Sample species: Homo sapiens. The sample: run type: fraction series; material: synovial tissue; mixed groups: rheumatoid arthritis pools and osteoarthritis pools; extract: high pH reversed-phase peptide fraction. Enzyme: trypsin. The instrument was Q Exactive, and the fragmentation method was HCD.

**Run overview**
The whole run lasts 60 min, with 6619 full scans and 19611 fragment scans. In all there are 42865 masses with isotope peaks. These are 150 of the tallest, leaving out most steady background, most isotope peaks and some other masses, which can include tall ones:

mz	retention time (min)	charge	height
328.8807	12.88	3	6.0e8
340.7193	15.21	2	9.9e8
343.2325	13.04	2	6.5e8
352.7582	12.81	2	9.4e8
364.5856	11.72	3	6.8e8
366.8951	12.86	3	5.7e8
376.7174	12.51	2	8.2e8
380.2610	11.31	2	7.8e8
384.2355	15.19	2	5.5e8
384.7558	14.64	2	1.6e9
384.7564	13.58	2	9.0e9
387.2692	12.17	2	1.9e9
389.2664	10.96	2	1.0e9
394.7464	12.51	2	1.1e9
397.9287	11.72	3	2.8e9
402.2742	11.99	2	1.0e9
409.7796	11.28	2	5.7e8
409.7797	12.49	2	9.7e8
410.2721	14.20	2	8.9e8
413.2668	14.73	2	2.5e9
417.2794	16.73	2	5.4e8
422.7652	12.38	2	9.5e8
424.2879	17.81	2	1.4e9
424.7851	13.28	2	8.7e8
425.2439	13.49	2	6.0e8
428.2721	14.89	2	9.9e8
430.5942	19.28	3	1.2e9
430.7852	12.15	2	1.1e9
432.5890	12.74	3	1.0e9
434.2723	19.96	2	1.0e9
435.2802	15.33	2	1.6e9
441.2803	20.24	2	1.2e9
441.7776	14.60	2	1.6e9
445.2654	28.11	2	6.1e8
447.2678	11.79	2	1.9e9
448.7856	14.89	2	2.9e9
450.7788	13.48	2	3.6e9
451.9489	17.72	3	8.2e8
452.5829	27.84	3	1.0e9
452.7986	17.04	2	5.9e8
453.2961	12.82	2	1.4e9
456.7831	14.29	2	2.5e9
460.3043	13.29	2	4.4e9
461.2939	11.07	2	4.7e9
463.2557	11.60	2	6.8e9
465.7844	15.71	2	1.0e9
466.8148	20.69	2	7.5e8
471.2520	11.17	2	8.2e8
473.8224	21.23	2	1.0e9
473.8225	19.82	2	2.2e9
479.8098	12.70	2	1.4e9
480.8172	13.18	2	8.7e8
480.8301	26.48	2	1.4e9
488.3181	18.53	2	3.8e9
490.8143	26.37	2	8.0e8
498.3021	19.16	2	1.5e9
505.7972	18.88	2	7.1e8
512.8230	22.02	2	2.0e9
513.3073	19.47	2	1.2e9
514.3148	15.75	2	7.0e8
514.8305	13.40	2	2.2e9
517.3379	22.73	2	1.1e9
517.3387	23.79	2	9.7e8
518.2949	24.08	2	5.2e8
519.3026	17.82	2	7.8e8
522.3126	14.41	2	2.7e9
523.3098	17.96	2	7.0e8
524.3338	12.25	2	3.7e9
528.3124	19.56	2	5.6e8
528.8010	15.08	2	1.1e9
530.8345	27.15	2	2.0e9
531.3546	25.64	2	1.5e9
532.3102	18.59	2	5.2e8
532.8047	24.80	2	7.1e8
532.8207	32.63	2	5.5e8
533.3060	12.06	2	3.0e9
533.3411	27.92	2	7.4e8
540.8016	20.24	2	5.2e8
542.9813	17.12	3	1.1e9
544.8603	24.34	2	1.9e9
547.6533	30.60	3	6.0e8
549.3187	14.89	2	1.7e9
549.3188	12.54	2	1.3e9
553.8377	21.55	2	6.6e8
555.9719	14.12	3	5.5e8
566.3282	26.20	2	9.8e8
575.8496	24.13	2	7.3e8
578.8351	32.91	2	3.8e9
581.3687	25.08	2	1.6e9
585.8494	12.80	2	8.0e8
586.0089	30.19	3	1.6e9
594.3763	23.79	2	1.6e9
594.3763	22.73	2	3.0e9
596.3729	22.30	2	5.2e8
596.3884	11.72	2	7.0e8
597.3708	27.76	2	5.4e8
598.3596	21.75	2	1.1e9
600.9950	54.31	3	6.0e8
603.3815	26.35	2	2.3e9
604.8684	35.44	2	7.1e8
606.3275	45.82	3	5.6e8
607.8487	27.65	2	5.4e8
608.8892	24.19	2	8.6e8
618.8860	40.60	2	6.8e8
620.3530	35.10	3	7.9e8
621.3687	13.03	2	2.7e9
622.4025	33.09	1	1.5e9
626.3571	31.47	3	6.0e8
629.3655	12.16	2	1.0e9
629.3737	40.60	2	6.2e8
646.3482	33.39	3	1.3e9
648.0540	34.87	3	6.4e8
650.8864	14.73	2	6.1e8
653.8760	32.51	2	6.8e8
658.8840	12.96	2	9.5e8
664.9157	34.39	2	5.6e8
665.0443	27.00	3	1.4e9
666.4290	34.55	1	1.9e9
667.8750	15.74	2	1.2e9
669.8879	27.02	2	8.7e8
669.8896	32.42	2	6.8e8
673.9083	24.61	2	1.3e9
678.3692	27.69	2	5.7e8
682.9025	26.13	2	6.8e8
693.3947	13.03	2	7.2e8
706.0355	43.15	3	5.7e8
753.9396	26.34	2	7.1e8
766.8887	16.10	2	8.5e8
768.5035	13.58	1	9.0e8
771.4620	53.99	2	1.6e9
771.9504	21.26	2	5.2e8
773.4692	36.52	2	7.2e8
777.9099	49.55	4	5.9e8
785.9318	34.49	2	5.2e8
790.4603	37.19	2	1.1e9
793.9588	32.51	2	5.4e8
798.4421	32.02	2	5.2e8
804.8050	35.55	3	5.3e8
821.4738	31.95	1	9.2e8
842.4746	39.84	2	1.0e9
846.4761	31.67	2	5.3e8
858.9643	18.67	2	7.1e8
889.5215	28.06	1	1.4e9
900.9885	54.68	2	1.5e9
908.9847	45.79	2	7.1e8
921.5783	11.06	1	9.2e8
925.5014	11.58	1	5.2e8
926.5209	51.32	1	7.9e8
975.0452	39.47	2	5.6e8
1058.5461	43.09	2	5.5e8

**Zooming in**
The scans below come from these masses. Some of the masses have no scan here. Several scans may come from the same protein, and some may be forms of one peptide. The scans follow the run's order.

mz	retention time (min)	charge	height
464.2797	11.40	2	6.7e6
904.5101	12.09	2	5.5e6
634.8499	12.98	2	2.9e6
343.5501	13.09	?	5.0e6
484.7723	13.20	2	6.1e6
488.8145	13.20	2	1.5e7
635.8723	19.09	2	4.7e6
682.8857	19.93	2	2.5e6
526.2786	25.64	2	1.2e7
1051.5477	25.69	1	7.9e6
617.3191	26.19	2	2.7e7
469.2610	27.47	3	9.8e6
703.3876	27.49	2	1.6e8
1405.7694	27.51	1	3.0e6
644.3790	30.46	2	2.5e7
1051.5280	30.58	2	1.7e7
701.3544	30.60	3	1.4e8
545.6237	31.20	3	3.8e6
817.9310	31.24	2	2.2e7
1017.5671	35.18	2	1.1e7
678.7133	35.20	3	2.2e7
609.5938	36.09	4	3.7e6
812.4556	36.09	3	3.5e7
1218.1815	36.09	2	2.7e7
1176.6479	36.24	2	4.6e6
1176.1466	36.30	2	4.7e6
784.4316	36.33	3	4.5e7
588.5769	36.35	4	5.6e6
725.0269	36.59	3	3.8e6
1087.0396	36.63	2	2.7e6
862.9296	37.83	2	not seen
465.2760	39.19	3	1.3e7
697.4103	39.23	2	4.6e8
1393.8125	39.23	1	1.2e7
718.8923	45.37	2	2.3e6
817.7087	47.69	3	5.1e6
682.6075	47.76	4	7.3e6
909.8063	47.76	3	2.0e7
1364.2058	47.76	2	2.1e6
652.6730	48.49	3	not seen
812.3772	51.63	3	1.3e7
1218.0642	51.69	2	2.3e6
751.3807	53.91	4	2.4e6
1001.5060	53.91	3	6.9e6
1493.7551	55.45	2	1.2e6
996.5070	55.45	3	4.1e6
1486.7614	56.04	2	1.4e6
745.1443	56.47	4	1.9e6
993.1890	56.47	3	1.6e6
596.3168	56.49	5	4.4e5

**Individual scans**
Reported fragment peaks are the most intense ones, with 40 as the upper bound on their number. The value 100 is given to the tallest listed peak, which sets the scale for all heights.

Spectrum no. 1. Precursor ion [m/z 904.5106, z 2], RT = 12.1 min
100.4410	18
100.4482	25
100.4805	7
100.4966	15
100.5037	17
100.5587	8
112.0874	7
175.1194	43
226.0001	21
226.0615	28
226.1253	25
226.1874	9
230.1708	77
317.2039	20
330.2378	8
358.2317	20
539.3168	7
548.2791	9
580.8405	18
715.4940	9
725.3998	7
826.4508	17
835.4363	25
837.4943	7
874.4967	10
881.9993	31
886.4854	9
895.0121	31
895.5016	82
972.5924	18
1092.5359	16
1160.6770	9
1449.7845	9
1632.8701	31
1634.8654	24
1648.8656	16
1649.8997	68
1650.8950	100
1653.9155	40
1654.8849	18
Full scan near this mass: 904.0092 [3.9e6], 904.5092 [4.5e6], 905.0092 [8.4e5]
Candidate peptides:
1. (tmt)-QK(tmt)QESTVGGGTTR with an M+1 precursor | secure
From: Collagen alpha-1(XIV) chain (COL14A1, Q05707)
Peak annotations: 895.5016 [parent-17^2+]; 230.1708 [intact tag]; 175.1194 [y(1)]; 895.0121 [parent-18^2+]; 835.4363 [y(9)]; 358.2317 [b(1)]; 972.5924 [b(4)]; 580.8405 [b(6)^2+]; 1092.5359 [y(11)]; 548.2791 [y(6)]; 715.4940 [b(2)]; 1160.6770 [b(6)]; 1449.7845 [y(12)]; 330.2378 [a(1)]; 725.3998 [y(12)^2+]; 112.0874 [imm R-17]

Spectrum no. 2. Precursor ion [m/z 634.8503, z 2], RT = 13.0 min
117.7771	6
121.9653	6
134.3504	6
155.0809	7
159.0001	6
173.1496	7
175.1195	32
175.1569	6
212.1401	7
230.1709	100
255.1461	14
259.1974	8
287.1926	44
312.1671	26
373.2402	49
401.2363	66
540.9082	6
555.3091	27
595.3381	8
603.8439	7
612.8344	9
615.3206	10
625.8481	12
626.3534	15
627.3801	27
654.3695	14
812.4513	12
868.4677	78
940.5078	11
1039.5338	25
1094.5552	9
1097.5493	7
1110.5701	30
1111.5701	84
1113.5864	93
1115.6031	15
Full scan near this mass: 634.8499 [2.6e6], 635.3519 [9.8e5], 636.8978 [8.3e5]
Candidate peptides:
1. (tmt)-GNPGVGTQGPR | secure
From: Collagen alpha-1(XIV) chain (COL14A1, Q05707)
Peak annotations: 230.1709 [intact tag]; 868.4677 [y(9)]; 401.2363 [b(2)]; 373.2402 [a(2)]; 287.1926 [b(1)]; 175.1195 [y(1)]; 555.3091 [b(4)]; 312.1671 [y(3)-17]; 626.3534 [parent-18^2+ M+1]; 255.1461 [y(2)-17]; 625.8481 [parent-18^2+]; 812.4513 [b(7)]; 940.5078 [b(8)]; 615.3206 [y(6)]; 259.1974 [a(1)]; 155.0809 [internal PG]

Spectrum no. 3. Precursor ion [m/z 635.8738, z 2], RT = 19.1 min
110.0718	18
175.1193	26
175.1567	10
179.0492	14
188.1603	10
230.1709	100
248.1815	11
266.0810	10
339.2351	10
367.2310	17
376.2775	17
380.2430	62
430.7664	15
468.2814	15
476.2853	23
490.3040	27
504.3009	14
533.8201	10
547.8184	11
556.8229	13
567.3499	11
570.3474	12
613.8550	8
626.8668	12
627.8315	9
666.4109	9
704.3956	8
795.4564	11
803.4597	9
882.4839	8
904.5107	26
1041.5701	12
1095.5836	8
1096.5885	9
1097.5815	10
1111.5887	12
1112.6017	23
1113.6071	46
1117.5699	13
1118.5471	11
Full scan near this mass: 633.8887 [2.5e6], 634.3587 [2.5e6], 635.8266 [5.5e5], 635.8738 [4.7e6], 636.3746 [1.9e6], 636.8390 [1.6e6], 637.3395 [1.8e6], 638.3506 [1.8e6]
Candidate peptides:
1. (tmt)-HTVVESLTR | secure
From: Collagen alpha-1(XIV) chain (COL14A1, Q05707)
Peak annotations: 230.1709 [intact tag]; 175.1193 [y(1)]; 904.5107 [y(8)]; 476.2853 [y(4)]; 110.0718 [imm H]; 367.2310 [b(1)]; 468.2814 [b(2)]; 626.8668 [parent-18^2+]; 795.4564 [b(5)]; 567.3499 [b(3)]; 339.2351 [a(1)]; 666.4109 [b(4)]; 803.4597 [y(7)]; 704.3956 [y(6)]; 882.4839 [b(6)]

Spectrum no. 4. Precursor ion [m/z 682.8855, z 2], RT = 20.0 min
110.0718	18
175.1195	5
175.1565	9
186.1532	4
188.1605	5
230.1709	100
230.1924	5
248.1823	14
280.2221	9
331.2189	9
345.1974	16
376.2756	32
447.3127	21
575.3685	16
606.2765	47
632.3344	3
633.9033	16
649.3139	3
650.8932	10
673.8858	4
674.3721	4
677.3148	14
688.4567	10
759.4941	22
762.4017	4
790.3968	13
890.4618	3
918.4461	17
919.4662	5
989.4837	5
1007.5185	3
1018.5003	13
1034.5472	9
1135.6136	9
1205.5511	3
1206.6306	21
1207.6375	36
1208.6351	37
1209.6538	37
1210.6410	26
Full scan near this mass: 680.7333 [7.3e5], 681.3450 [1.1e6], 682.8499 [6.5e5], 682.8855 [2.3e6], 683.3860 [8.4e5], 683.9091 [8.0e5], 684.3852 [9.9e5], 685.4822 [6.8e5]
Candidate peptides:
1. (tmt)-TC(cam)DALQAK(tmt) | secure
From: NAD(P) transhydrogenase, mitochondrial (NNT, Q13423)
Peak annotations: 230.1709 [intact tag]; 606.2765 [b(3)]; 376.2756 [y(1)]; 759.4941 [y(5)]; 447.3127 [y(2)]; 918.4461 [b(6)]; 575.3685 [y(3)]; 677.3148 [b(4)]; 790.3968 [b(5)]; 688.4567 [y(4)]; 331.2189 [b(1)]; 1034.5472 [y(7)]; 989.4837 [b(7)]; 674.3721 [parent-17^2+]; 673.8858 [parent-18^2+]; 762.4017 [a(5)]; 649.3139 [a(4)]; 890.4618 [a(6)]

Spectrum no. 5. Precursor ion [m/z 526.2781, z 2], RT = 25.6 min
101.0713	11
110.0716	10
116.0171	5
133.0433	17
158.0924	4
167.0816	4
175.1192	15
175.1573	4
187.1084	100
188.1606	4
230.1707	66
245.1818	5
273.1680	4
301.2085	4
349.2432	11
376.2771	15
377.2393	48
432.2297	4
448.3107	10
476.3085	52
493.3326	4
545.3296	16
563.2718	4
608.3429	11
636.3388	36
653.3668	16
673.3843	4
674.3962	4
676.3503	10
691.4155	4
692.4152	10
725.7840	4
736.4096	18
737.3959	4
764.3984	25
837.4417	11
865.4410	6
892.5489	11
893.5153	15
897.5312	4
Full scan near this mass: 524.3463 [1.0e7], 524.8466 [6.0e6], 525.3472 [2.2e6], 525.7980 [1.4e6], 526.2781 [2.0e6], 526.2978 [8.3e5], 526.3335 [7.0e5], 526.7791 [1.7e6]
Candidate peptides:
1. (tmt)-FVC(cam)QTPA | probable
From: Collagen alpha-1(XIV) chain (COL14A1, Q05707)
Peak annotations: 187.1084 [y(2)]; 230.1707 [intact tag]; 476.3085 [b(2)]; 377.2393 [b(1)]; 636.3388 [b(3)]; 764.3984 [b(4)]; 133.0433 [imm C(cam)]; 349.2432 [a(1)]; 101.0713 [imm Q]; 608.3429 [a(3)]; 448.3107 [a(2)]; 865.4410 [b(5)]

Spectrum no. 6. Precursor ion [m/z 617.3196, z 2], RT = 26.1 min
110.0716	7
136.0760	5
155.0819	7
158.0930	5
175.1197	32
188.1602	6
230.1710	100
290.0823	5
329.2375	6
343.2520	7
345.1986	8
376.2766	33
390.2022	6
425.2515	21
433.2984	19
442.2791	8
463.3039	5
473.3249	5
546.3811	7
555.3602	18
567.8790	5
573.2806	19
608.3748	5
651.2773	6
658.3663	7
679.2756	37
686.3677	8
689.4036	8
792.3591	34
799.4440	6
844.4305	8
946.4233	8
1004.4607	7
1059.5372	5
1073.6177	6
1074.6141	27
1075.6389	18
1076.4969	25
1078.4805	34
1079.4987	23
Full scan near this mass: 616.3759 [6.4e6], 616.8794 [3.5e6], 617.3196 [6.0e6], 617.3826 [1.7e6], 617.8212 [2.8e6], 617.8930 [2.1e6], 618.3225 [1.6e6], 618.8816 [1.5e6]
Candidate peptides:
1. (tmt)-C(cam)C(cam)ELPGLR | probable
From: Collagen alpha-1(XIV) chain (COL14A1, Q05707)
Peak annotations: 230.1710 [intact tag]; 679.2756 [b(3)]; 792.3591 [b(4)]; 175.1197 [y(1)]; 425.2515 [y(4)-17]; 555.3602 [y(5)]; 946.4233 [b(6)]; 844.4305 [y(7)]; 442.2791 [y(4)]; 651.2773 [a(3)]; 390.2022 [b(1)]; 158.0930 [y(1)-17]

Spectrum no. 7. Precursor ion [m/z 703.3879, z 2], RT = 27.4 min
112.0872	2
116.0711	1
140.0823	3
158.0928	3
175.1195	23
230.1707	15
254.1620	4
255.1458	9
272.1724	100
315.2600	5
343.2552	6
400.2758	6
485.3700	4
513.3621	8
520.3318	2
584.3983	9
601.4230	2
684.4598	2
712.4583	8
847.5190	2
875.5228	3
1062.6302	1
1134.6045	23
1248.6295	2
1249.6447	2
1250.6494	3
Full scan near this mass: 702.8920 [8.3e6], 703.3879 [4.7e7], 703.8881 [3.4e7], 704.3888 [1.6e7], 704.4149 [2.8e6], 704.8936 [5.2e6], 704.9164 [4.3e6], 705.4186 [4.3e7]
Candidate peptides:
1. (tmt)-IGLAQYSGDPR | secure
From: Collagen alpha-1(XIV) chain (COL14A1, Q05707)
Peak annotations: 272.1724 [y(2)]; 1134.6045 [b(9)]; 175.1195 [y(1)]; 230.1707 [intact tag]; 255.1458 [y(2)-17]; 584.3983 [b(4)]; 712.4583 [b(5)]; 513.3621 [b(3)]; 343.2552 [b(1)]; 400.2758 [b(2)]; 315.2600 [a(1)]; 254.1620 [y(2)-18]; 485.3700 [a(3)]; 875.5228 [b(6)]; 158.0928 [y(1)-17]; 684.4598 [a(5)]; 112.0872 [imm R-17]

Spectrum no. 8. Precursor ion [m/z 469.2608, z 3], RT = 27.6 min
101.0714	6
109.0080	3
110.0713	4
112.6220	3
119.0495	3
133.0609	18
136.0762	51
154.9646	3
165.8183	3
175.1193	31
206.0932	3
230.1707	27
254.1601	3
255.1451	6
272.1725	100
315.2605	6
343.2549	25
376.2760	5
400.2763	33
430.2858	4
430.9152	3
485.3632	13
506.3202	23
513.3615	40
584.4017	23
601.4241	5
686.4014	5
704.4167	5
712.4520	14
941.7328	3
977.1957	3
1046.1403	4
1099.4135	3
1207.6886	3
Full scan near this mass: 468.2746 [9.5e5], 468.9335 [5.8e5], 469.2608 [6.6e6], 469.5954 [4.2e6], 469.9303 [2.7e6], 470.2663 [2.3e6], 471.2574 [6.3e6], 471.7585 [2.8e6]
The same neutral mass as scan 7, in a different charge state and at about the same time. Recurring here: scan 7's b(1), b(2), b(3), b(4), b(5), y(1) and y(2).
Candidate peptides:
1. (tmt)-IGLAQYSGDPR | secure
From: Collagen alpha-1(XIV) chain (COL14A1, Q05707)
Peak annotations: 272.1725 [y(2)]; 136.0762 [imm Y]; 513.3615 [b(3)]; 400.2763 [b(2)]; 175.1193 [y(1)]; 230.1707 [intact tag]; 343.2549 [b(1)]; 584.4017 [b(4)]; 712.4520 [b(5)]; 485.3632 [a(3)]; 255.1451 [y(2)-17]; 315.2605 [a(1)]; 101.0714 [imm Q]; 254.1601 [y(2)-18]

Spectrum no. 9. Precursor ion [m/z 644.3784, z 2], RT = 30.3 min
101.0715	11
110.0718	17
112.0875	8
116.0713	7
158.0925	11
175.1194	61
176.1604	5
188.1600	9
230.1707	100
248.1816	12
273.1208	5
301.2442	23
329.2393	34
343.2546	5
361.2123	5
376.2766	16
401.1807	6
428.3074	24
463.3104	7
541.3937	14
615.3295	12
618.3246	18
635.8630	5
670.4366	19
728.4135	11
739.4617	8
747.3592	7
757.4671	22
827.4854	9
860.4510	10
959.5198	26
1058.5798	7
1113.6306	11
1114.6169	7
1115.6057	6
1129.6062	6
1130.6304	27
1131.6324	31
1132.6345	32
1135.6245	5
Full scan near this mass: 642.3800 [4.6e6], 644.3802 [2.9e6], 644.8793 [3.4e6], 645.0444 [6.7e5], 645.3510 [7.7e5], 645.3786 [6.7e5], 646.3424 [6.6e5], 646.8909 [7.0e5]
Candidate peptides:
1. (tmt)-VVIESLQDR | secure
From: Collagen alpha-1(XIV) chain (COL14A1, Q05707)
Peak annotations: 230.1707 [intact tag]; 175.1194 [y(1)]; 329.2393 [b(1)]; 959.5198 [y(8)]; 428.3074 [b(2)]; 301.2442 [a(1)]; 757.4671 [b(5)]; 670.4366 [b(4)]; 618.3246 [y(5)]; 541.3937 [b(3)]; 158.0925 [y(1)-17]; 101.0715 [imm Q]; 1113.6306 [b(8)]; 860.4510 [y(7)]; 112.0875 [imm R-17]; 739.4617 [b(5)-18]; 747.3592 [y(6)]; 401.1807 [y(3)-17]; 635.8630 [parent-17^2+]; 273.1208 [y(2)-17]

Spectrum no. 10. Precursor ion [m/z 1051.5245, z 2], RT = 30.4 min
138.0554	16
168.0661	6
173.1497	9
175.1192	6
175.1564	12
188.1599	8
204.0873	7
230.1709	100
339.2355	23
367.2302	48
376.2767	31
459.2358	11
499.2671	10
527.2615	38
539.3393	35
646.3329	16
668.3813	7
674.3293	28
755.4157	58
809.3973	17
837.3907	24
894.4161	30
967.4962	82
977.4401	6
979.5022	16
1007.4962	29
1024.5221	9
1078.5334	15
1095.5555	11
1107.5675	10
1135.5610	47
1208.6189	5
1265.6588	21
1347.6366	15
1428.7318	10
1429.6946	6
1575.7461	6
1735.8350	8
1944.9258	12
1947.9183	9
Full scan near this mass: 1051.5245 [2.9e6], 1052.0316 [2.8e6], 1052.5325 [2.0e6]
Candidate peptides:
1. (tmt)-HC(cam)FYGLQPDSEYK(tmt) | secure
From: Collagen alpha-1(XIV) chain (COL14A1, Q05707)
Peak annotations: 230.1709 [intact tag]; 967.4962 [y(6)]; 755.4157 [y(4)]; 367.2302 [b(1)]; 1135.5610 [b(7)]; 527.2615 [b(2)]; 539.3393 [y(2)]; 376.2767 [y(1)]; 894.4161 [b(5)]; 1007.4962 [b(6)]; 674.3293 [b(3)]; 837.3907 [b(4)]; 339.2355 [a(1)]; 1265.6588 [y(9)]; 809.3973 [a(4)]; 979.5022 [a(6)]; 646.3329 [a(3)]; 1347.6366 [b(9)]; 1078.5334 [y(7)-17]; 1095.5555 [y(7)]; 499.2671 [a(2)]; 1428.7318 [y(10)]; 1107.5675 [a(7)]; 1735.8350 [y(12)]; 668.3813 [y(3)]

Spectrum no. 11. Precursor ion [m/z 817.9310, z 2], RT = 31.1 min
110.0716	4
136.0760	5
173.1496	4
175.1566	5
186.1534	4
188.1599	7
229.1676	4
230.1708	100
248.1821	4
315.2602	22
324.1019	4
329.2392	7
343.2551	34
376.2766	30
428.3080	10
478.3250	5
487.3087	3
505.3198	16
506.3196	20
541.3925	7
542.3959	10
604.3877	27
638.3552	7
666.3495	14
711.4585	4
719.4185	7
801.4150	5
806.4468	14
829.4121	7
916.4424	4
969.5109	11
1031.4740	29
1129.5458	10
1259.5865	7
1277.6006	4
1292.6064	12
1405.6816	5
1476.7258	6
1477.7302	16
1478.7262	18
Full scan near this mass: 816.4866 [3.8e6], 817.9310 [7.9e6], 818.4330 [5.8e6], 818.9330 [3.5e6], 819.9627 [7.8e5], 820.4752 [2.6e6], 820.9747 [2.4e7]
Candidate peptides:
1. (tmt)-LYC(cam)YSDVEK(tmt) | secure
From: Hemopexin (HPX, P02790)
Peak annotations: 230.1708 [intact tag]; 343.2551 [b(1)]; 376.2766 [y(1)]; 1031.4740 [b(6)]; 604.3877 [y(3)]; 315.2602 [a(1)]; 506.3196 [b(2)]; 505.3198 [y(2)]; 666.3495 [b(3)]; 806.4468 [y(5)]; 1292.6064 [y(8)]; 969.5109 [y(6)]; 1129.5458 [y(7)]; 719.4185 [y(4)]; 638.3552 [a(3)]; 1259.5865 [b(8)]; 829.4121 [b(4)]; 801.4150 [a(4)]; 136.0760 [imm Y]; 478.3250 [a(2)]; 324.1019 [internal YC(cam)]; 916.4424 [b(5)]; 487.3087 [y(2)-18]

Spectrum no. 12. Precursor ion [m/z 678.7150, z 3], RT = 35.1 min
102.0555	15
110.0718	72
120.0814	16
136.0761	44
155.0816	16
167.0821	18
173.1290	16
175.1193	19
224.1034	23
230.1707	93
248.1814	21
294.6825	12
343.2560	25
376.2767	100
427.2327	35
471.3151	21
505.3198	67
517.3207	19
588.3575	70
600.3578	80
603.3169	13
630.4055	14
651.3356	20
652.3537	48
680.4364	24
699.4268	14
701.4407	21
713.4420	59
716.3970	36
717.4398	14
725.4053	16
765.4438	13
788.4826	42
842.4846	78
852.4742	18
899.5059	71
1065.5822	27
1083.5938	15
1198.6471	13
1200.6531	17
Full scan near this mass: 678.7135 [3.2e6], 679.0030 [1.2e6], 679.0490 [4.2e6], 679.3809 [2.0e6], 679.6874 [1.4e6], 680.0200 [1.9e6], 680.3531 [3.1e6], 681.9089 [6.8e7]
Candidate peptides:
1. (tmt)-LQEIEGPSVSIM(ox)EK(tmt) | secure
From: Collagen alpha-1(XIV) chain (COL14A1, Q05707)
Peak annotations: 376.2767 [y(1)]; 230.1707 [intact tag]; 600.3578 [b(3)]; 842.4846 [b(5)]; 899.5059 [b(6)]; 588.3575 [y(3)-64]; 505.3198 [y(2)]; 713.4420 [b(4)]; 652.3537 [y(3)]; 1065.5822 [b(8)-18]; 343.2560 [b(1)]; 471.3151 [b(2)]; 701.4407 [y(4)-64]; 852.4742 [y(5)]; 155.0816 [internal GP]; 1083.5938 [b(8)]; 102.0555 [imm E]; 765.4438 [y(4)]

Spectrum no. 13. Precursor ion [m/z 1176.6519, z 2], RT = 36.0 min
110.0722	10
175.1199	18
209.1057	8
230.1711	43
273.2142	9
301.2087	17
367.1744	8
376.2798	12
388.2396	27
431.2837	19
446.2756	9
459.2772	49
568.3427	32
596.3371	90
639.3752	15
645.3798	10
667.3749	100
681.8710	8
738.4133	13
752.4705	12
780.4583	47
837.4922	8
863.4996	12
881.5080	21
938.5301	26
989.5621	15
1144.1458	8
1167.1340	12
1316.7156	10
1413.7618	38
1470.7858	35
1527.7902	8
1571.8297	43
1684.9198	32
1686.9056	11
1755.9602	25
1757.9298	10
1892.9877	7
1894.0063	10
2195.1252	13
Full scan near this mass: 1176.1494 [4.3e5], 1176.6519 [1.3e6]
Candidate peptides:
1. (tmt)-ASAHAITGPPTELITSEVTAR with an M+1 precursor | secure
From: Collagen alpha-1(XIV) chain (COL14A1, Q05707)
Peak annotations: 667.3749 [b(5)]; 596.3371 [b(4)]; 459.2772 [b(3)]; 780.4583 [b(6)]; 1571.8297 [y(15)]; 230.1711 [intact tag]; 1413.7618 [y(13)]; 1470.7858 [y(14)]; 568.3427 [a(4)]; 1684.9198 [y(16)]; 388.2396 [b(2)]; 938.5301 [b(8)]; 1755.9602 [y(17)]; 881.5080 [b(7)]; 431.2837 [a(3)]; 175.1199 [y(1)]; 301.2087 [b(1)]; 989.5621 [y(9)]; 738.4133 [b(13)^2+]; 863.4996 [b(7)-18]; 1167.1340 [parent-18^2+]; 1316.7156 [y(12)]; 110.0722 [imm H]; 446.2756 [y(4)]; 273.2142 [a(1)]; 681.8710 [b(12)^2+]; 209.1057 [internal AH]; 367.1744 [internal SAHA]

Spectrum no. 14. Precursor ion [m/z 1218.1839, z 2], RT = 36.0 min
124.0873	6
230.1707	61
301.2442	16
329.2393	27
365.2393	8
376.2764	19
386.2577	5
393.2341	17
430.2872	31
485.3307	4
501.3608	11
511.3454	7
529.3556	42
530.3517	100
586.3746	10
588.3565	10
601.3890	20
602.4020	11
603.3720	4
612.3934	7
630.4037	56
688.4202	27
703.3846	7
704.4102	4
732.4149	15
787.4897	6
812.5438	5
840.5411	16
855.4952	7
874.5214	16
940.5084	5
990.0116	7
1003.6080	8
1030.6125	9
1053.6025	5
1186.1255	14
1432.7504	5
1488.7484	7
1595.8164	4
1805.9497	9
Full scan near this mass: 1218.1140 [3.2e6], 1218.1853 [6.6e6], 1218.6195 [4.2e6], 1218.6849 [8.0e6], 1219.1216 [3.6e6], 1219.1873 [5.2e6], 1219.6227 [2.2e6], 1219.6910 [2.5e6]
Candidate peptides:
1. (tmt)-VTVTPIYTDGEGVSVSAPGK(tmt) | secure
From: Collagen alpha-1(XIV) chain (COL14A1, Q05707)
Peak annotations: 530.3517 [y(3)]; 230.1707 [intact tag]; 630.4037 [b(4)]; 529.3556 [b(3)]; 430.2872 [b(2)]; 329.2393 [b(1)]; 688.4202 [y(5)]; 601.3890 [y(4)]; 376.2764 [y(1)]; 301.2442 [a(1)]; 874.5214 [y(7)]; 840.5411 [b(6)]; 501.3608 [a(3)]; 1030.6125 [y(9)]; 1805.9497 [y(16)]; 1003.6080 [b(7)]; 511.3454 [b(3)-18]; 612.3934 [b(4)-18]; 787.4897 [y(6)]; 1432.7504 [y(13)]; 812.5438 [a(6)]; 1595.8164 [y(14)]

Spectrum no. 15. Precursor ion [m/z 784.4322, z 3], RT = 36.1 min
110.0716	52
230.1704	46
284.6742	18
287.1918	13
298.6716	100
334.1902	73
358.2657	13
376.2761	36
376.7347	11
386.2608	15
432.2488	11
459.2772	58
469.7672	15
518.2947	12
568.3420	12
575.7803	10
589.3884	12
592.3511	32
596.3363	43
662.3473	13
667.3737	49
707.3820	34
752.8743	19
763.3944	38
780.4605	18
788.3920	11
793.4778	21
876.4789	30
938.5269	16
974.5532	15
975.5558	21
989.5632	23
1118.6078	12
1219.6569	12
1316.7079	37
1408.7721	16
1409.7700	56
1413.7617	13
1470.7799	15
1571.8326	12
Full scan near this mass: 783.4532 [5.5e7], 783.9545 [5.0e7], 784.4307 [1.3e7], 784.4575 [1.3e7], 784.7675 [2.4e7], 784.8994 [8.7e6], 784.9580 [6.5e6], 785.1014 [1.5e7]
Candidate peptides:
1. (tmt)-ASAHAITGPPTELITSEVTAR | secure
From: Collagen alpha-1(XIV) chain (COL14A1, Q05707)
Peak annotations: 298.6716 [b(4)^2+]; 334.1902 [b(5)^2+]; 459.2772 [b(3)]; 110.0716 [imm H]; 667.3737 [b(5)]; 230.1704 [intact tag]; 596.3363 [b(4)]; 763.3944 [y(7)]; 1316.7079 [y(12)]; 707.3820 [y(13)^2+]; 876.4789 [y(8)]; 989.5632 [y(9)]; 780.4605 [b(6)]; 938.5269 [b(8)]; 1470.7799 [y(14)]; 469.7672 [b(8)^2+]; 1413.7617 [y(13)]; 662.3473 [y(6)]; 568.3420 [a(4)]; 1118.6078 [y(10)]; 1219.6569 [y(11)]; 1571.8326 [y(15)]; 518.2947 [b(9)^2+]; 432.2488 [b(7)-18^2+]

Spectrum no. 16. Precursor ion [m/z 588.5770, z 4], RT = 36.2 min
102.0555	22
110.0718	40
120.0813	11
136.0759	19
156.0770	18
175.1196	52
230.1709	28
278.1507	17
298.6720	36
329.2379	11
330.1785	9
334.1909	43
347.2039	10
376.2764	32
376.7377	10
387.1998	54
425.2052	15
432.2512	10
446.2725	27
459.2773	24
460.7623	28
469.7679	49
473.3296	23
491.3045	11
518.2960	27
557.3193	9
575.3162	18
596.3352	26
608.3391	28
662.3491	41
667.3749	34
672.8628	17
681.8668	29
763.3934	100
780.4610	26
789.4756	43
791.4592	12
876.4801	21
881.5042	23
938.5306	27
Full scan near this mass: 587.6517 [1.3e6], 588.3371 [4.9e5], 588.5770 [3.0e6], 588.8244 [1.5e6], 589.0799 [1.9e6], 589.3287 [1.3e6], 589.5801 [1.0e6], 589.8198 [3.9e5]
The same neutral mass as scan 15, in a different charge state and at about the same time. Recurring here: that scan's b(5)^2+, b(6), b(8), b(8)^2+, b(9)^2+, y(6), y(7) and y(8).
Candidate peptides:
1. (tmt)-ASAHAITGPPTELITSEVTAR | secure
From: Collagen alpha-1(XIV) chain (COL14A1, Q05707)
Peak annotations: 763.3934 [y(7)]; 175.1196 [y(1)]; 469.7679 [b(8)^2+]; 334.1909 [b(5)^2+]; 662.3491 [y(6)]; 110.0718 [imm H]; 298.6720 [b(4)^2+]; 667.3749 [b(5)]; 681.8668 [b(12)^2+]; 230.1709 [intact tag]; 608.3391 [b(11)-18^2+]; 460.7623 [b(8)-18^2+]; 938.5306 [b(8)]; 518.2960 [b(9)^2+]; 446.2725 [y(4)]; 780.4610 [b(6)]; 596.3352 [b(4)]; 459.2773 [b(3)]; 881.5042 [b(7)]; 102.0555 [imm E]; 876.4801 [y(8)]; 575.3162 [y(5)]; 672.8628 [b(12)-18^2+]; 425.2052 [internal PPTE]; 347.2039 [y(3)]; 432.2512 [b(7)-18^2+]; 330.1785 [y(3)-17]

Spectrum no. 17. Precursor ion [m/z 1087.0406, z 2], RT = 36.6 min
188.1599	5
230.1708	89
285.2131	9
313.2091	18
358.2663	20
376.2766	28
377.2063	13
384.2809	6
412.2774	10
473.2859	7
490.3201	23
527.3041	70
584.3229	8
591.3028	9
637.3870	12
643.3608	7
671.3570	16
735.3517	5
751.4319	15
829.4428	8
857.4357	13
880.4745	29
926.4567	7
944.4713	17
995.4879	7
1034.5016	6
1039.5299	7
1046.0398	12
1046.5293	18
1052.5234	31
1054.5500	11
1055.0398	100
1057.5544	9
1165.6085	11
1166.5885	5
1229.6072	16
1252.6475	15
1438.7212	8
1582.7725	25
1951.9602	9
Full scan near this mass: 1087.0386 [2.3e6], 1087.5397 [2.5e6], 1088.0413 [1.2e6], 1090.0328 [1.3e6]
Candidate peptides:
1. (tmt)-M(ox)VDGSWSIGDENFNK(tmt) | secure
From: Collagen alpha-1(XIV) chain (COL14A1, Q05707)
Peak annotations: 1055.0398 [parent-64^2+]; 230.1708 [intact tag]; 527.3041 [b(3)-64]; 1052.5234 [y(7)]; 880.4745 [y(5)]; 376.2766 [y(1)]; 1582.7725 [y(12)]; 490.3201 [y(2)]; 358.2663 [y(1)-18]; 944.4713 [b(7)-64]; 671.3570 [b(5)-64]; 1229.6072 [b(10)-64]; 751.4319 [y(4)]; 1252.6475 [y(9)]; 377.2063 [b(1)]; 857.4357 [b(6)-64]; 637.3870 [y(3)]; 1165.6085 [y(8)]; 412.2774 [b(2)-64]; 591.3028 [b(3)]; 1057.5544 [b(8)-64]; 584.3229 [b(4)-64]; 1438.7212 [y(10)]; 735.3517 [b(5)]

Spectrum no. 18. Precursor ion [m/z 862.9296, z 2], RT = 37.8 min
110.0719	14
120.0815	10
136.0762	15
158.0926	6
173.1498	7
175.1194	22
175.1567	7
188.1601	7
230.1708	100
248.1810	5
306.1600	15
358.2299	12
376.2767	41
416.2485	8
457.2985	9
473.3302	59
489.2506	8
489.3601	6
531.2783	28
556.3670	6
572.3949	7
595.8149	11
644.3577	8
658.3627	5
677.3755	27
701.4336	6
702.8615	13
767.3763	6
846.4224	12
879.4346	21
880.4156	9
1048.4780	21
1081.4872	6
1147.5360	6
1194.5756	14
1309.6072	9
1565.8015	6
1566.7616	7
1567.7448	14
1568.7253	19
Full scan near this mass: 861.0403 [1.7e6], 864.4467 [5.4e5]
Candidate peptides:
1. (tmt)-WDISDSDVQQFR | secure
From: Collagen alpha-1(XIV) chain (COL14A1, Q05707)
Peak annotations: 230.1708 [intact tag]; 531.2783 [b(2)]; 677.3755 [y(5)]; 175.1194 [y(1)]; 1048.4780 [b(7)]; 879.4346 [y(7)]; 1194.5756 [y(10)]; 846.4224 [b(5)]; 120.0815 [imm F]; 1309.6072 [y(11)]; 416.2485 [b(1)]; 644.3577 [b(3)]; 1081.4872 [y(9)]; 158.0926 [y(1)-17]; 1147.5360 [b(8)]

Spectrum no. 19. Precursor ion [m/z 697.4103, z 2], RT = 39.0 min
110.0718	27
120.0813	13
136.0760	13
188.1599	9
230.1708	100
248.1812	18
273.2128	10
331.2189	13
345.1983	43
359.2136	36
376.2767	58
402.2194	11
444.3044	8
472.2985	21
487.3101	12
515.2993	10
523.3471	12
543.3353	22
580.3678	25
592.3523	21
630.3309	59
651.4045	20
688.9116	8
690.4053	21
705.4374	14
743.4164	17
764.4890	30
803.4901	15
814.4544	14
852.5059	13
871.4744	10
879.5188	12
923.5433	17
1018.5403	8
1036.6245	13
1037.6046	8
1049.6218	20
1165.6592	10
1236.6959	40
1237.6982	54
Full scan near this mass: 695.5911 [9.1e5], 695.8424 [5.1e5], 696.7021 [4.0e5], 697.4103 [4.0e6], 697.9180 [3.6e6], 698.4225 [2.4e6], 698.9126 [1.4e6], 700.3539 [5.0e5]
Candidate peptides:
1. (tmt)-DGIDLAGFK(tmt) | secure
From: Collagen alpha-1(XIV) chain (COL14A1, Q05707)
Peak annotations: 230.1708 [intact tag]; 630.3309 [b(4)]; 376.2767 [y(1)]; 345.1983 [b(1)]; 764.4890 [y(5)]; 580.3678 [y(3)]; 1049.6218 [y(8)]; 651.4045 [y(4)]; 743.4164 [b(5)]; 814.4544 [b(6)]; 120.0813 [imm F]; 879.5188 [y(6)]; 487.3101 [a(3)]; 523.3471 [y(2)]; 402.2194 [b(2)]; 871.4744 [b(7)]; 515.2993 [b(3)]; 1018.5403 [b(8)]
Probable second peptide in the scan: (tmt)-EIAFLSEK(tmt)/2 at m/z 697.92, with 472.2985 [b(2)]; 543.3353 [b(3)]; 592.3523 [y(3)]; 690.4053 [b(4)]; 705.4374 [y(4)]; 803.4901 [b(5)]; 852.5059 [y(5)]; 923.5433 [y(6)]; 1036.6245 [y(7)]

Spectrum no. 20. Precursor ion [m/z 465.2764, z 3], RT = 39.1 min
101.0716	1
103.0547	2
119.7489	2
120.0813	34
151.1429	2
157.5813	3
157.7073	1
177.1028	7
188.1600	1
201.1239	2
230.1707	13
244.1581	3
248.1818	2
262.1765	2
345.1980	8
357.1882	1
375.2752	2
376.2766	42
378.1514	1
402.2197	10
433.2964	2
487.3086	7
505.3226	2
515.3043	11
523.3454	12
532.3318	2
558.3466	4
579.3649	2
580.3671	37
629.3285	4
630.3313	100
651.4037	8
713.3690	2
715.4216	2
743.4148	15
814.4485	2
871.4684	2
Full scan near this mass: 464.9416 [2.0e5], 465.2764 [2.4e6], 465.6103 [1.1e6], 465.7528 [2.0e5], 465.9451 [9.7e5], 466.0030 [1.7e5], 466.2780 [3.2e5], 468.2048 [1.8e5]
The same neutral mass as scan 19, in a different charge state and at about the same time. Shared peaks include that scan's b(4), b(5), b(6), b(7), y(1), y(2), y(3) and y(4).
Candidate peptides:
1. (tmt)-DGIDLAGFK(tmt) | secure
From: Collagen alpha-1(XIV) chain (COL14A1, Q05707)
Peak annotations: 630.3313 [b(4)]; 376.2766 [y(1)]; 580.3671 [y(3)]; 120.0813 [imm F]; 743.4148 [b(5)]; 230.1707 [intact tag]; 523.3454 [y(2)]; 515.3043 [b(3)]; 402.2197 [b(2)]; 345.1980 [b(1)]; 651.4037 [y(4)]; 487.3086 [a(3)]; 262.1765 [y(2)^2+]; 715.4216 [a(5)]; 814.4485 [b(6)]; 871.4684 [b(7)]

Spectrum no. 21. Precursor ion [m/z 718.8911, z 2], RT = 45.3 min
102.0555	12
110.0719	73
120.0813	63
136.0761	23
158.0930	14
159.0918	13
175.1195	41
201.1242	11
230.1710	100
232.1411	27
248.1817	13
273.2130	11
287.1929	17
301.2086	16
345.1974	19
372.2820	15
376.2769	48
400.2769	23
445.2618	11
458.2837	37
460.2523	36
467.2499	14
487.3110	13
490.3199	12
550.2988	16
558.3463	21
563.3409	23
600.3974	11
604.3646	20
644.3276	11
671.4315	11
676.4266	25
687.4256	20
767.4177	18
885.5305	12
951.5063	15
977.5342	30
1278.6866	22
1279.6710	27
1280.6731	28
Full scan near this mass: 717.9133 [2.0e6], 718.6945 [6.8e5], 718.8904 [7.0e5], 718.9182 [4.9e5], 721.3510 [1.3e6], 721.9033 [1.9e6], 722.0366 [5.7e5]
Candidate peptides:
1. (tmt)-GIYLWDVEGR | secure
From: Ornithine aminotransferase, mitochondrial (OAT, P04181)
Peak annotations: 230.1710 [intact tag]; 175.1195 [y(1)]; 460.2523 [y(4)]; 977.5342 [b(6)]; 232.1411 [y(2)]; 676.4266 [b(4)]; 400.2769 [b(2)]; 136.0761 [imm Y]; 563.3409 [b(3)]; 287.1929 [b(1)]; 372.2820 [a(2)]; 158.0930 [y(1)-17]; 159.0918 [imm W]; 102.0555 [imm E]
Probable second peptide in the scan: (tmt)-AVSILGDEVFR/2 at m/z 717.91, with 487.3110 [b(3)]; 550.2988 [y(4)]; 600.3974 [b(4)]; 885.5305 [b(7)]

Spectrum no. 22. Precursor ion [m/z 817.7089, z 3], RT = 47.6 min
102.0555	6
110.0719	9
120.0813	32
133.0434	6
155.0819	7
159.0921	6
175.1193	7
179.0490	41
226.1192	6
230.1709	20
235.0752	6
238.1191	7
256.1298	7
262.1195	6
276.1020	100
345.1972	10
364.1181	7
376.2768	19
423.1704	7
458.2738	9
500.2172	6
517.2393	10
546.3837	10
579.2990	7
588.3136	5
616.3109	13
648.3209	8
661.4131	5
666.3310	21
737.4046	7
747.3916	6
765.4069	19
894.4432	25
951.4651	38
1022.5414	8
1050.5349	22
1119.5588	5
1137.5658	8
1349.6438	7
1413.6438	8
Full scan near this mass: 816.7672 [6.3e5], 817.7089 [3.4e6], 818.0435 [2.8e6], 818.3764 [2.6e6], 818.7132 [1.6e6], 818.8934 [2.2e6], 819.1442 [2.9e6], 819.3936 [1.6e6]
Candidate peptides:
1. (tmt)-DFSSVEGVSM(ox)EPGTFNVFPC(cam) | favoured
2. (tmt)-DFSSVEGVSMEP(ox)GTFNVFPC(cam) | outside chance
The fragments leave the site open.
From: Collagen alpha-1(XIV) chain (COL14A1, Q05707)
Peak annotations, assuming the first: 276.1020 [y(2)]; 179.0490 [y(1)]; 951.4651 [b(7)]; 120.0813 [imm F]; 894.4432 [b(6)]; 1050.5349 [b(8)]; 666.3310 [b(4)]; 230.1709 [intact tag]; 765.4069 [b(5)]; 616.3109 [internal PGTFNV]; 517.2393 [internal PGTFN]; 345.1972 [b(1)]; 1022.5414 [a(8)]; 1413.6438 [b(11)]; 648.3209 [b(4)-18]; 1137.5658 [b(9)]; 155.0819 [internal PG]; 579.2990 [b(3)]; 1349.6438 [b(11)-64]; 423.1704 [y(3)]; 737.4046 [a(5)]; 238.1191 [internal PGT-18]; 256.1298 [internal PGT]; 364.1181 [internal SM(ox)E]; 262.1195 [internal FN]; 102.0555 [imm E]; 747.3916 [b(5)-18]; 235.0752 [internal SM(ox)]; 133.0434 [imm C(cam)]; 1119.5588 [b(9)-18]

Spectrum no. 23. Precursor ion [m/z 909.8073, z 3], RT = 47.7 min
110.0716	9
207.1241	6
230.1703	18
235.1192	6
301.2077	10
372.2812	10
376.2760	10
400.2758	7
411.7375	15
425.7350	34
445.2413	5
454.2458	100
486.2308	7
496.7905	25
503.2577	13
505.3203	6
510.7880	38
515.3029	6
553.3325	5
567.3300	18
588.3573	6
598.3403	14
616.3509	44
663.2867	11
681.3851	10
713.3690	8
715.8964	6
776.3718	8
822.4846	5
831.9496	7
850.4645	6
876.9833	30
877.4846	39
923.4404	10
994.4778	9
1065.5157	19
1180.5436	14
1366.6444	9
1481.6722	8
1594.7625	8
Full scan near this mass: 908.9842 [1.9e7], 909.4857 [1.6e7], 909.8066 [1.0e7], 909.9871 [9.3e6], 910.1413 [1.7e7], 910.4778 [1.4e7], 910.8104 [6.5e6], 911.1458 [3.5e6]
Candidate peptides:
1. (tmt)-EVGTPHGIILDSVDAAFIC(cam)PGSSR | secure
From: Hemopexin (HPX, P02790)
Peak annotations: 454.2458 [b(7)^2+]; 616.3509 [b(4)]; 510.7880 [b(8)^2+]; 425.7350 [b(6)^2+]; 1065.5157 [y(10)]; 567.3300 [b(9)^2+]; 230.1703 [intact tag]; 598.3403 [b(4)-18]; 1180.5436 [y(11)]; 503.2577 [y(5)]; 663.2867 [y(6)]; 681.3851 [b(11)^2+]; 923.4404 [y(8)]; 110.0716 [imm H]; 1366.6444 [y(13)]; 994.4778 [y(9)]; 1481.6722 [y(14)]; 776.3718 [y(7)]; 1594.7625 [y(15)]; 831.9496 [b(14)^2+]; 486.2308 [y(5)-17]; 515.3029 [b(3)]; 850.4645 [b(6)]; 588.3573 [a(4)]; 235.1192 [internal PH]; 715.8964 [b(12)-18^2+]; 207.1241 [internal PH-28]; 445.2413 [b(7)-18^2+]

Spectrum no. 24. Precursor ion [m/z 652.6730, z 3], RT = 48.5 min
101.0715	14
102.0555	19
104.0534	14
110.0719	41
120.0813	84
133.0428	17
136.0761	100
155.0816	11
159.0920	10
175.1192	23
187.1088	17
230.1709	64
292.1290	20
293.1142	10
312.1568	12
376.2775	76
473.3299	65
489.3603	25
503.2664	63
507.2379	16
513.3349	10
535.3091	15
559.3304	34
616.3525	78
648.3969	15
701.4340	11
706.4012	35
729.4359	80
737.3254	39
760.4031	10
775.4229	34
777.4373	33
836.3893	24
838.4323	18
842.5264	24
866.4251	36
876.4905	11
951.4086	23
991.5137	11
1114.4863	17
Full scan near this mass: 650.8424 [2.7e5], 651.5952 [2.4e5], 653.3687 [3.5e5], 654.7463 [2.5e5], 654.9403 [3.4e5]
Candidate peptides:
1. (tmt)-ASDLLLYDVTENSMR | secure
From: Collagen alpha-1(XIV) chain (COL14A1, Q05707)
Peak annotations: 136.0761 [imm Y]; 729.4359 [b(5)]; 616.3525 [b(4)]; 230.1709 [intact tag]; 503.2664 [b(3)]; 737.3254 [y(6)]; 842.5264 [b(6)]; 836.3893 [y(7)]; 175.1192 [y(1)]; 102.0555 [imm E]; 1114.4863 [y(9)]; 507.2379 [y(4)]; 104.0534 [imm M]

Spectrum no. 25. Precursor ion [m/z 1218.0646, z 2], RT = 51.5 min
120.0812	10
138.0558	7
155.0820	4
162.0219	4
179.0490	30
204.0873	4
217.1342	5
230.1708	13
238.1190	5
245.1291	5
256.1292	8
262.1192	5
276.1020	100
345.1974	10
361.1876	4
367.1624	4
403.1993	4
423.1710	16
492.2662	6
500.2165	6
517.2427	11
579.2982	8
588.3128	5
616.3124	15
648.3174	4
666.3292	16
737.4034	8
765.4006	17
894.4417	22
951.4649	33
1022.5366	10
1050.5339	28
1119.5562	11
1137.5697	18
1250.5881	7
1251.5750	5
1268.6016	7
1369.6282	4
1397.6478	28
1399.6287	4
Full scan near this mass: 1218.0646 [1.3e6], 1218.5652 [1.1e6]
Candidate peptides:
1. (tmt)-DFSSVEGVSMEPGTFNVFPC(cam) | secure
From: Collagen alpha-1(XIV) chain (COL14A1, Q05707)
Peak annotations: 276.1020 [y(2)]; 951.4649 [b(7)]; 179.0490 [y(1)]; 1397.6478 [b(11)]; 1050.5339 [b(8)]; 894.4417 [b(6)]; 1137.5697 [b(9)]; 765.4006 [b(5)]; 666.3292 [b(4)]; 423.1710 [y(3)]; 616.3124 [internal PGTFNV]; 230.1708 [intact tag]; 1119.5562 [b(9)-18]; 517.2427 [internal PGTFN]; 120.0812 [imm F]; 1022.5366 [a(8)]; 345.1974 [b(1)]; 256.1292 [internal PGT]; 737.4034 [a(5)]; 579.2982 [b(3)]; 1268.6016 [b(10)]; 1250.5881 [b(10)-18]; 492.2662 [b(2)]; 245.1291 [internal FP]; 262.1192 [internal FN]; 217.1342 [internal FP-28]; 238.1190 [internal PGT-18]; 361.1876 [internal FNV]; 648.3174 [b(4)-18]; 155.0820 [internal PG]; 403.1993 [internal PGTF]

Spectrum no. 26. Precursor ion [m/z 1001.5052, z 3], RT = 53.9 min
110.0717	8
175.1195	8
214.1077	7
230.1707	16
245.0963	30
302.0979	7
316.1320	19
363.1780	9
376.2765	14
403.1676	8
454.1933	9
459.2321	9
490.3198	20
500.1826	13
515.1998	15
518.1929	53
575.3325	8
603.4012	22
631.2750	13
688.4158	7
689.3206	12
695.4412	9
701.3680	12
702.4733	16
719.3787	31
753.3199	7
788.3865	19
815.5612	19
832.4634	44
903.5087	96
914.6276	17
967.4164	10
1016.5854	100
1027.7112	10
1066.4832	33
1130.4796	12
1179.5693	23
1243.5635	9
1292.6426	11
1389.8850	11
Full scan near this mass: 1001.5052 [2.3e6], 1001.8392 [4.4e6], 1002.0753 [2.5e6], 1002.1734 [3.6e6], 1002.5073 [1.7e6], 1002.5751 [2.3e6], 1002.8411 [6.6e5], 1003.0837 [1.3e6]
Candidate peptides:
1. (tmt)-GTETTLALPM(ox)ASDLLLYDVTENSM(ox)R | probable
From: Collagen alpha-1(XIV) chain (COL14A1, Q05707)
Peak annotations: 1016.5854 [b(8)]; 903.5087 [b(7)]; 518.1929 [internal PM(ox)ASD]; 832.4634 [b(6)]; 1066.4832 [y(9)-64]; 719.3787 [b(5)]; 245.0963 [internal PM(ox)]; 1179.5693 [y(10)-64]; 788.3865 [y(7)-64]; 316.1320 [internal PM(ox)A]; 230.1707 [intact tag]; 631.2750 [internal PM(ox)ASDL]; 689.3206 [y(6)-64]; 1130.4796 [y(9)]; 701.3680 [b(5)-18]; 1292.6426 [y(11)-64]; 967.4164 [y(8)]; 1243.5635 [y(10)]; 459.2321 [y(4)-64]; 403.1676 [internal PM(ox)AS]; 175.1195 [y(1)]; 753.3199 [y(6)]

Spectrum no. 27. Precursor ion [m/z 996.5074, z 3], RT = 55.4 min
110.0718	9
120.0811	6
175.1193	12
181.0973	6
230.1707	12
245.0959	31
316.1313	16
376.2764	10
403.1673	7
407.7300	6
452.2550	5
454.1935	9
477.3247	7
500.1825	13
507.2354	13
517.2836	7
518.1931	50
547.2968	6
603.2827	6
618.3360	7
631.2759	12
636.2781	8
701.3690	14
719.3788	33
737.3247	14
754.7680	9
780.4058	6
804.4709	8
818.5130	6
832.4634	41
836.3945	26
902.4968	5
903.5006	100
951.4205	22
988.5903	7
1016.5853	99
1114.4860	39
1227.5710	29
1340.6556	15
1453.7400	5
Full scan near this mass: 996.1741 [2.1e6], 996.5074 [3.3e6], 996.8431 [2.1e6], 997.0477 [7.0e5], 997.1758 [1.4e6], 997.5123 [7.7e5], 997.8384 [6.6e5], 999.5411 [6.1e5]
Candidate peptides:
1. (tmt)-GTETTLALPM(ox)ASDLLLYDVTENSMR with an M+1 precursor | favoured
2. (tmt)-GTETTLALP(ox)MASDLLLYDVTENSMR with an M+1 precursor | outside chance
The fragments leave the site open.
From: Collagen alpha-1(XIV) chain (COL14A1, Q05707)
Peak annotations, assuming the first: 903.5006 [b(7)]; 1016.5853 [b(8)]; 518.1931 [internal PM(ox)ASD]; 832.4634 [b(6)]; 1114.4860 [y(9)]; 719.3788 [b(5)]; 245.0959 [internal PM(ox)]; 1227.5710 [y(10)]; 836.3945 [y(7)]; 951.4205 [y(8)]; 316.1313 [internal PM(ox)A]; 1340.6556 [y(11)]; 701.3690 [b(5)-18]; 737.3247 [y(6)]; 507.2354 [y(4)]; 230.1707 [intact tag]; 631.2759 [internal PM(ox)ASDL]; 175.1193 [y(1)]; 636.2781 [y(5)]; 804.4709 [a(6)]; 618.3360 [b(4)]; 403.1673 [internal PM(ox)AS]; 517.2836 [b(3)]; 988.5903 [a(8)]; 1453.7400 [y(12)]

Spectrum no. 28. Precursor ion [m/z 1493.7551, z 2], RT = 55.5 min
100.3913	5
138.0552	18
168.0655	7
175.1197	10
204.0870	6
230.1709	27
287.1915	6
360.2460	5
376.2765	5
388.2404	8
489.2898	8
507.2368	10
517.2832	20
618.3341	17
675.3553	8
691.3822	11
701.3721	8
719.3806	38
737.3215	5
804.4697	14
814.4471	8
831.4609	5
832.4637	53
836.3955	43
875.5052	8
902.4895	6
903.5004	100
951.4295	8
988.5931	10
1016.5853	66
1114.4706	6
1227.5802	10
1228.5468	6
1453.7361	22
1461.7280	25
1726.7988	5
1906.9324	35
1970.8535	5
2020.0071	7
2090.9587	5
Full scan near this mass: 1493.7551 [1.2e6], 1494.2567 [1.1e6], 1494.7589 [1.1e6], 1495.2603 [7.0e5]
Relative to scan 26, the neutral mass is about 16.00 Da lighter. Shared peaks include scan 26's b(5), b(6), b(7), b(8) and y(1). Moved by the same mass: that scan's y(6) to 737.3215, y(8) to 951.4295, y(10) to 1227.5802.
Candidate peptides:
1. (tmt)-GTETTLALPM(ox)ASDLLLYDVTENSMR | secure
From: Collagen alpha-1(XIV) chain (COL14A1, Q05707)
Peak annotations: 903.5004 [b(7)]; 1016.5853 [b(8)]; 832.4637 [b(6)]; 836.3955 [y(7)]; 719.3806 [b(5)]; 1906.9324 [y(17)-64]; 230.1709 [intact tag]; 1453.7361 [y(12)]; 517.2832 [b(3)]; 618.3341 [b(4)]; 804.4697 [a(6)]; 691.3822 [a(5)]; 507.2368 [y(4)]; 175.1197 [y(1)]; 1227.5802 [y(10)]; 988.5931 [a(8)]; 814.4471 [b(6)-18]; 388.2404 [b(2)]; 875.5052 [a(7)]; 701.3721 [b(5)-18]; 489.2898 [a(3)]; 951.4295 [y(8)]; 2020.0071 [y(18)-64]; 287.1915 [b(1)]; 360.2460 [a(2)]; 737.3215 [y(6)]

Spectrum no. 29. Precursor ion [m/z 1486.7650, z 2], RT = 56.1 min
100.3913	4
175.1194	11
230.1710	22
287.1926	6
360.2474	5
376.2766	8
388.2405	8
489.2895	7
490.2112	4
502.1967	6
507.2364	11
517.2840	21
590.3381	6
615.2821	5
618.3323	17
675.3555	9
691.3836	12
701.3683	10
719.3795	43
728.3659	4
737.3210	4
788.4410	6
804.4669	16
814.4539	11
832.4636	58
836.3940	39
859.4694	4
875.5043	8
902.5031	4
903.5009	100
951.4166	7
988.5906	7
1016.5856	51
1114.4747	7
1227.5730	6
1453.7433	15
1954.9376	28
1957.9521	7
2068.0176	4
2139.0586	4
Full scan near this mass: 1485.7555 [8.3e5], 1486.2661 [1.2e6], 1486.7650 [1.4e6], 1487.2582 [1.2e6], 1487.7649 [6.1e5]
Candidate peptides:
1. (tmt)-GTETTLALPMASDLLLYDVTENSMR with an M+2 precursor | secure
From: Collagen alpha-1(XIV) chain (COL14A1, Q05707)
Peak annotations: 903.5009 [b(7)]; 832.4636 [b(6)]; 1016.5856 [b(8)]; 719.3795 [b(5)]; 836.3940 [y(7)]; 1954.9376 [y(17)]; 230.1710 [intact tag]; 517.2840 [b(3)]; 618.3323 [b(4)]; 804.4669 [a(6)]; 1453.7433 [y(12)]; 691.3836 [a(5)]; 175.1194 [y(1)]; 507.2364 [y(4)]; 814.4539 [b(6)-18]; 701.3683 [b(5)-18]; 388.2405 [b(2)]; 875.5043 [a(7)]; 988.5906 [a(8)]; 489.2895 [a(3)]; 951.4166 [y(8)]; 1227.5730 [y(10)]; 287.1926 [b(1)]; 502.1967 [internal PMASD]; 590.3381 [a(4)]; 360.2474 [a(2)]; 615.2821 [internal PMASDL]; 737.3210 [y(6)]; 490.2112 [y(4)-17]; 2068.0176 [y(18)]; 2139.0586 [y(19)]

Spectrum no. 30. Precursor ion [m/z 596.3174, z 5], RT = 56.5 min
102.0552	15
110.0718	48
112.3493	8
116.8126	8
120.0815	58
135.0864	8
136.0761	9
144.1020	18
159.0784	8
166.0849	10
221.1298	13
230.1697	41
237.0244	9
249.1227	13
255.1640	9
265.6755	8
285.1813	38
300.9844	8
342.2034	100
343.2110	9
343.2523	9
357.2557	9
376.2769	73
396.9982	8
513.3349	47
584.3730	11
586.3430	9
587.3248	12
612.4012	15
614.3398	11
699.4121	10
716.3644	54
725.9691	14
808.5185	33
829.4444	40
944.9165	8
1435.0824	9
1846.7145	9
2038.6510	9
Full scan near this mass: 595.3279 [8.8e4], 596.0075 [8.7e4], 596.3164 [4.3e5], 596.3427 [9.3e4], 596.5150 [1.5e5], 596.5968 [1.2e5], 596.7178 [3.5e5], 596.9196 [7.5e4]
Candidate peptides:
1. (tmt)-IEDELITFVC(cam)ETASATC(cam)PVVHK(tmt) | probable
From: Collagen alpha-1(XIV) chain (COL14A1, Q05707)
Peak annotations: 376.2769 [y(1)]; 120.0815 [imm F]; 716.3644 [b(4)]; 110.0718 [imm H]; 513.3349 [y(2)]; 230.1697 [intact tag]; 829.4444 [b(5)]; 808.5185 [y(5)]; 102.0552 [imm E]; 612.4012 [y(3)]; 221.1298 [internal TF-28]; 249.1227 [internal TF]; 587.3248 [b(3)]; 614.3398 [y(9)^2+]; 343.2523 [b(1)]

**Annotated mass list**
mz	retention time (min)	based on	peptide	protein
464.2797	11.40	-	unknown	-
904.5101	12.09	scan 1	(tmt)-QK(tmt)QESTVGGGTTR with an M+1 precursor	COL14A1
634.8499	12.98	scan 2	(tmt)-GNPGVGTQGPR	COL14A1
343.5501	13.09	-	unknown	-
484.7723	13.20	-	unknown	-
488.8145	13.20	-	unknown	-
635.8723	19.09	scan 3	(tmt)-HTVVESLTR	COL14A1
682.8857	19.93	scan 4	(tmt)-TC(cam)DALQAK(tmt)	NNT
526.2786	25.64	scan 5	(tmt)-FVC(cam)QTPA	COL14A1
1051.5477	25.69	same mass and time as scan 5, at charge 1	(tmt)-FVC(cam)QTPA	COL14A1
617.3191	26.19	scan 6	(tmt)-C(cam)C(cam)ELPGLR	COL14A1
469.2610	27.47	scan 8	(tmt)-IGLAQYSGDPR	COL14A1
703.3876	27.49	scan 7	(tmt)-IGLAQYSGDPR	COL14A1
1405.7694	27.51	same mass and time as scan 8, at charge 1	(tmt)-IGLAQYSGDPR	COL14A1
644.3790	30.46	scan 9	(tmt)-VVIESLQDR	COL14A1
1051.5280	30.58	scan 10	(tmt)-HC(cam)FYGLQPDSEYK(tmt)	COL14A1
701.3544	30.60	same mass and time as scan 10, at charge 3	(tmt)-HC(cam)FYGLQPDSEYK(tmt)	COL14A1
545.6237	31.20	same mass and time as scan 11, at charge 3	(tmt)-LYC(cam)YSDVEK(tmt)	HPX
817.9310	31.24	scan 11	(tmt)-LYC(cam)YSDVEK(tmt)	HPX
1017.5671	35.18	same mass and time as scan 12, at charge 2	(tmt)-LQEIEGPSVSIM(ox)EK(tmt)	COL14A1
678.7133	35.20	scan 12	(tmt)-LQEIEGPSVSIM(ox)EK(tmt)	COL14A1
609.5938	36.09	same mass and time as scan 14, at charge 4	(tmt)-VTVTPIYTDGEGVSVSAPGK(tmt)	COL14A1
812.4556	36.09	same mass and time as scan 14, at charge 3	(tmt)-VTVTPIYTDGEGVSVSAPGK(tmt)	COL14A1
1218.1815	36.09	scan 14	(tmt)-VTVTPIYTDGEGVSVSAPGK(tmt)	COL14A1
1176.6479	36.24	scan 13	(tmt)-ASAHAITGPPTELITSEVTAR with an M+1 precursor	COL14A1
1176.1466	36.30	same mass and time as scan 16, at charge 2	(tmt)-ASAHAITGPPTELITSEVTAR	COL14A1
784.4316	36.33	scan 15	(tmt)-ASAHAITGPPTELITSEVTAR	COL14A1
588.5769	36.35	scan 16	(tmt)-ASAHAITGPPTELITSEVTAR	COL14A1
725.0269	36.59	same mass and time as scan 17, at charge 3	(tmt)-M(ox)VDGSWSIGDENFNK(tmt)	COL14A1
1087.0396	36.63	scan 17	(tmt)-M(ox)VDGSWSIGDENFNK(tmt)	COL14A1
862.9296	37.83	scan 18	(tmt)-WDISDSDVQQFR	COL14A1
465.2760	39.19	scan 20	(tmt)-DGIDLAGFK(tmt)	COL14A1
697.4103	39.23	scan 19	(tmt)-DGIDLAGFK(tmt)	COL14A1
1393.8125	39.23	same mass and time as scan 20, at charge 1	(tmt)-DGIDLAGFK(tmt)	COL14A1
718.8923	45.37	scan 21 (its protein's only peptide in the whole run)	(tmt)-GIYLWDVEGR	OAT (rests on one peptide)
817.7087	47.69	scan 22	(tmt)-DFSSVEGVSM(ox)EPGTFNVFPC(cam) (site uncertain)	COL14A1
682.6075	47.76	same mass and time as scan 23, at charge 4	(tmt)-EVGTPHGIILDSVDAAFIC(cam)PGSSR	HPX
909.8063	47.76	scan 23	(tmt)-EVGTPHGIILDSVDAAFIC(cam)PGSSR	HPX
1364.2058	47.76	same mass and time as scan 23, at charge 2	(tmt)-EVGTPHGIILDSVDAAFIC(cam)PGSSR	HPX
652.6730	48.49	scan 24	(tmt)-ASDLLLYDVTENSMR	COL14A1
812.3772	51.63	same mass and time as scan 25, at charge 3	(tmt)-DFSSVEGVSMEPGTFNVFPC(cam)	COL14A1
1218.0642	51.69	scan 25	(tmt)-DFSSVEGVSMEPGTFNVFPC(cam)	COL14A1
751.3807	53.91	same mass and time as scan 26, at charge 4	(tmt)-GTETTLALPM(ox)ASDLLLYDVTENSM(ox)R	COL14A1
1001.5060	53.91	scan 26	(tmt)-GTETTLALPM(ox)ASDLLLYDVTENSM(ox)R	COL14A1
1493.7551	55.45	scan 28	(tmt)-GTETTLALPM(ox)ASDLLLYDVTENSMR	COL14A1
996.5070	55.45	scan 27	(tmt)-GTETTLALPM(ox)ASDLLLYDVTENSMR with an M+1 precursor (site uncertain)	COL14A1
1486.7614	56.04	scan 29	(tmt)-GTETTLALPMASDLLLYDVTENSMR with an M+2 precursor	COL14A1
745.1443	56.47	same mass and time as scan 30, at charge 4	(tmt)-IEDELITFVC(cam)ETASATC(cam)PVVHK(tmt)	COL14A1
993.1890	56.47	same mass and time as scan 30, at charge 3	(tmt)-IEDELITFVC(cam)ETASATC(cam)PVVHK(tmt)	COL14A1
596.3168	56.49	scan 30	(tmt)-IEDELITFVC(cam)ETASATC(cam)PVVHK(tmt)	COL14A1

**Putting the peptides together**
- Scans 1, 2, 3, 5, 6, 7, 8, 9, 10, 12, 13, 14, 15, 16, 17, 18, 19, 20, 22, 24, 25, 26, 27, 28, 29 and 30: 18 peptides of Collagen alpha-1(XIV) chain (COL14A1, Q05707). These scans cover residues 149-155, 197-207, 324-332, 347-367, 436-460, 755-766, 806-825, 950-984, 991-1004, 1036-1050, 1201-1231, 1242-1261, 1432-1439 and 1702-1712 of its 1796 residues.
- Scans 11 and 23: 2 peptides of Hemopexin (HPX, P02790). These scans cover residues 348-371 and 433-441 of its 462 residues.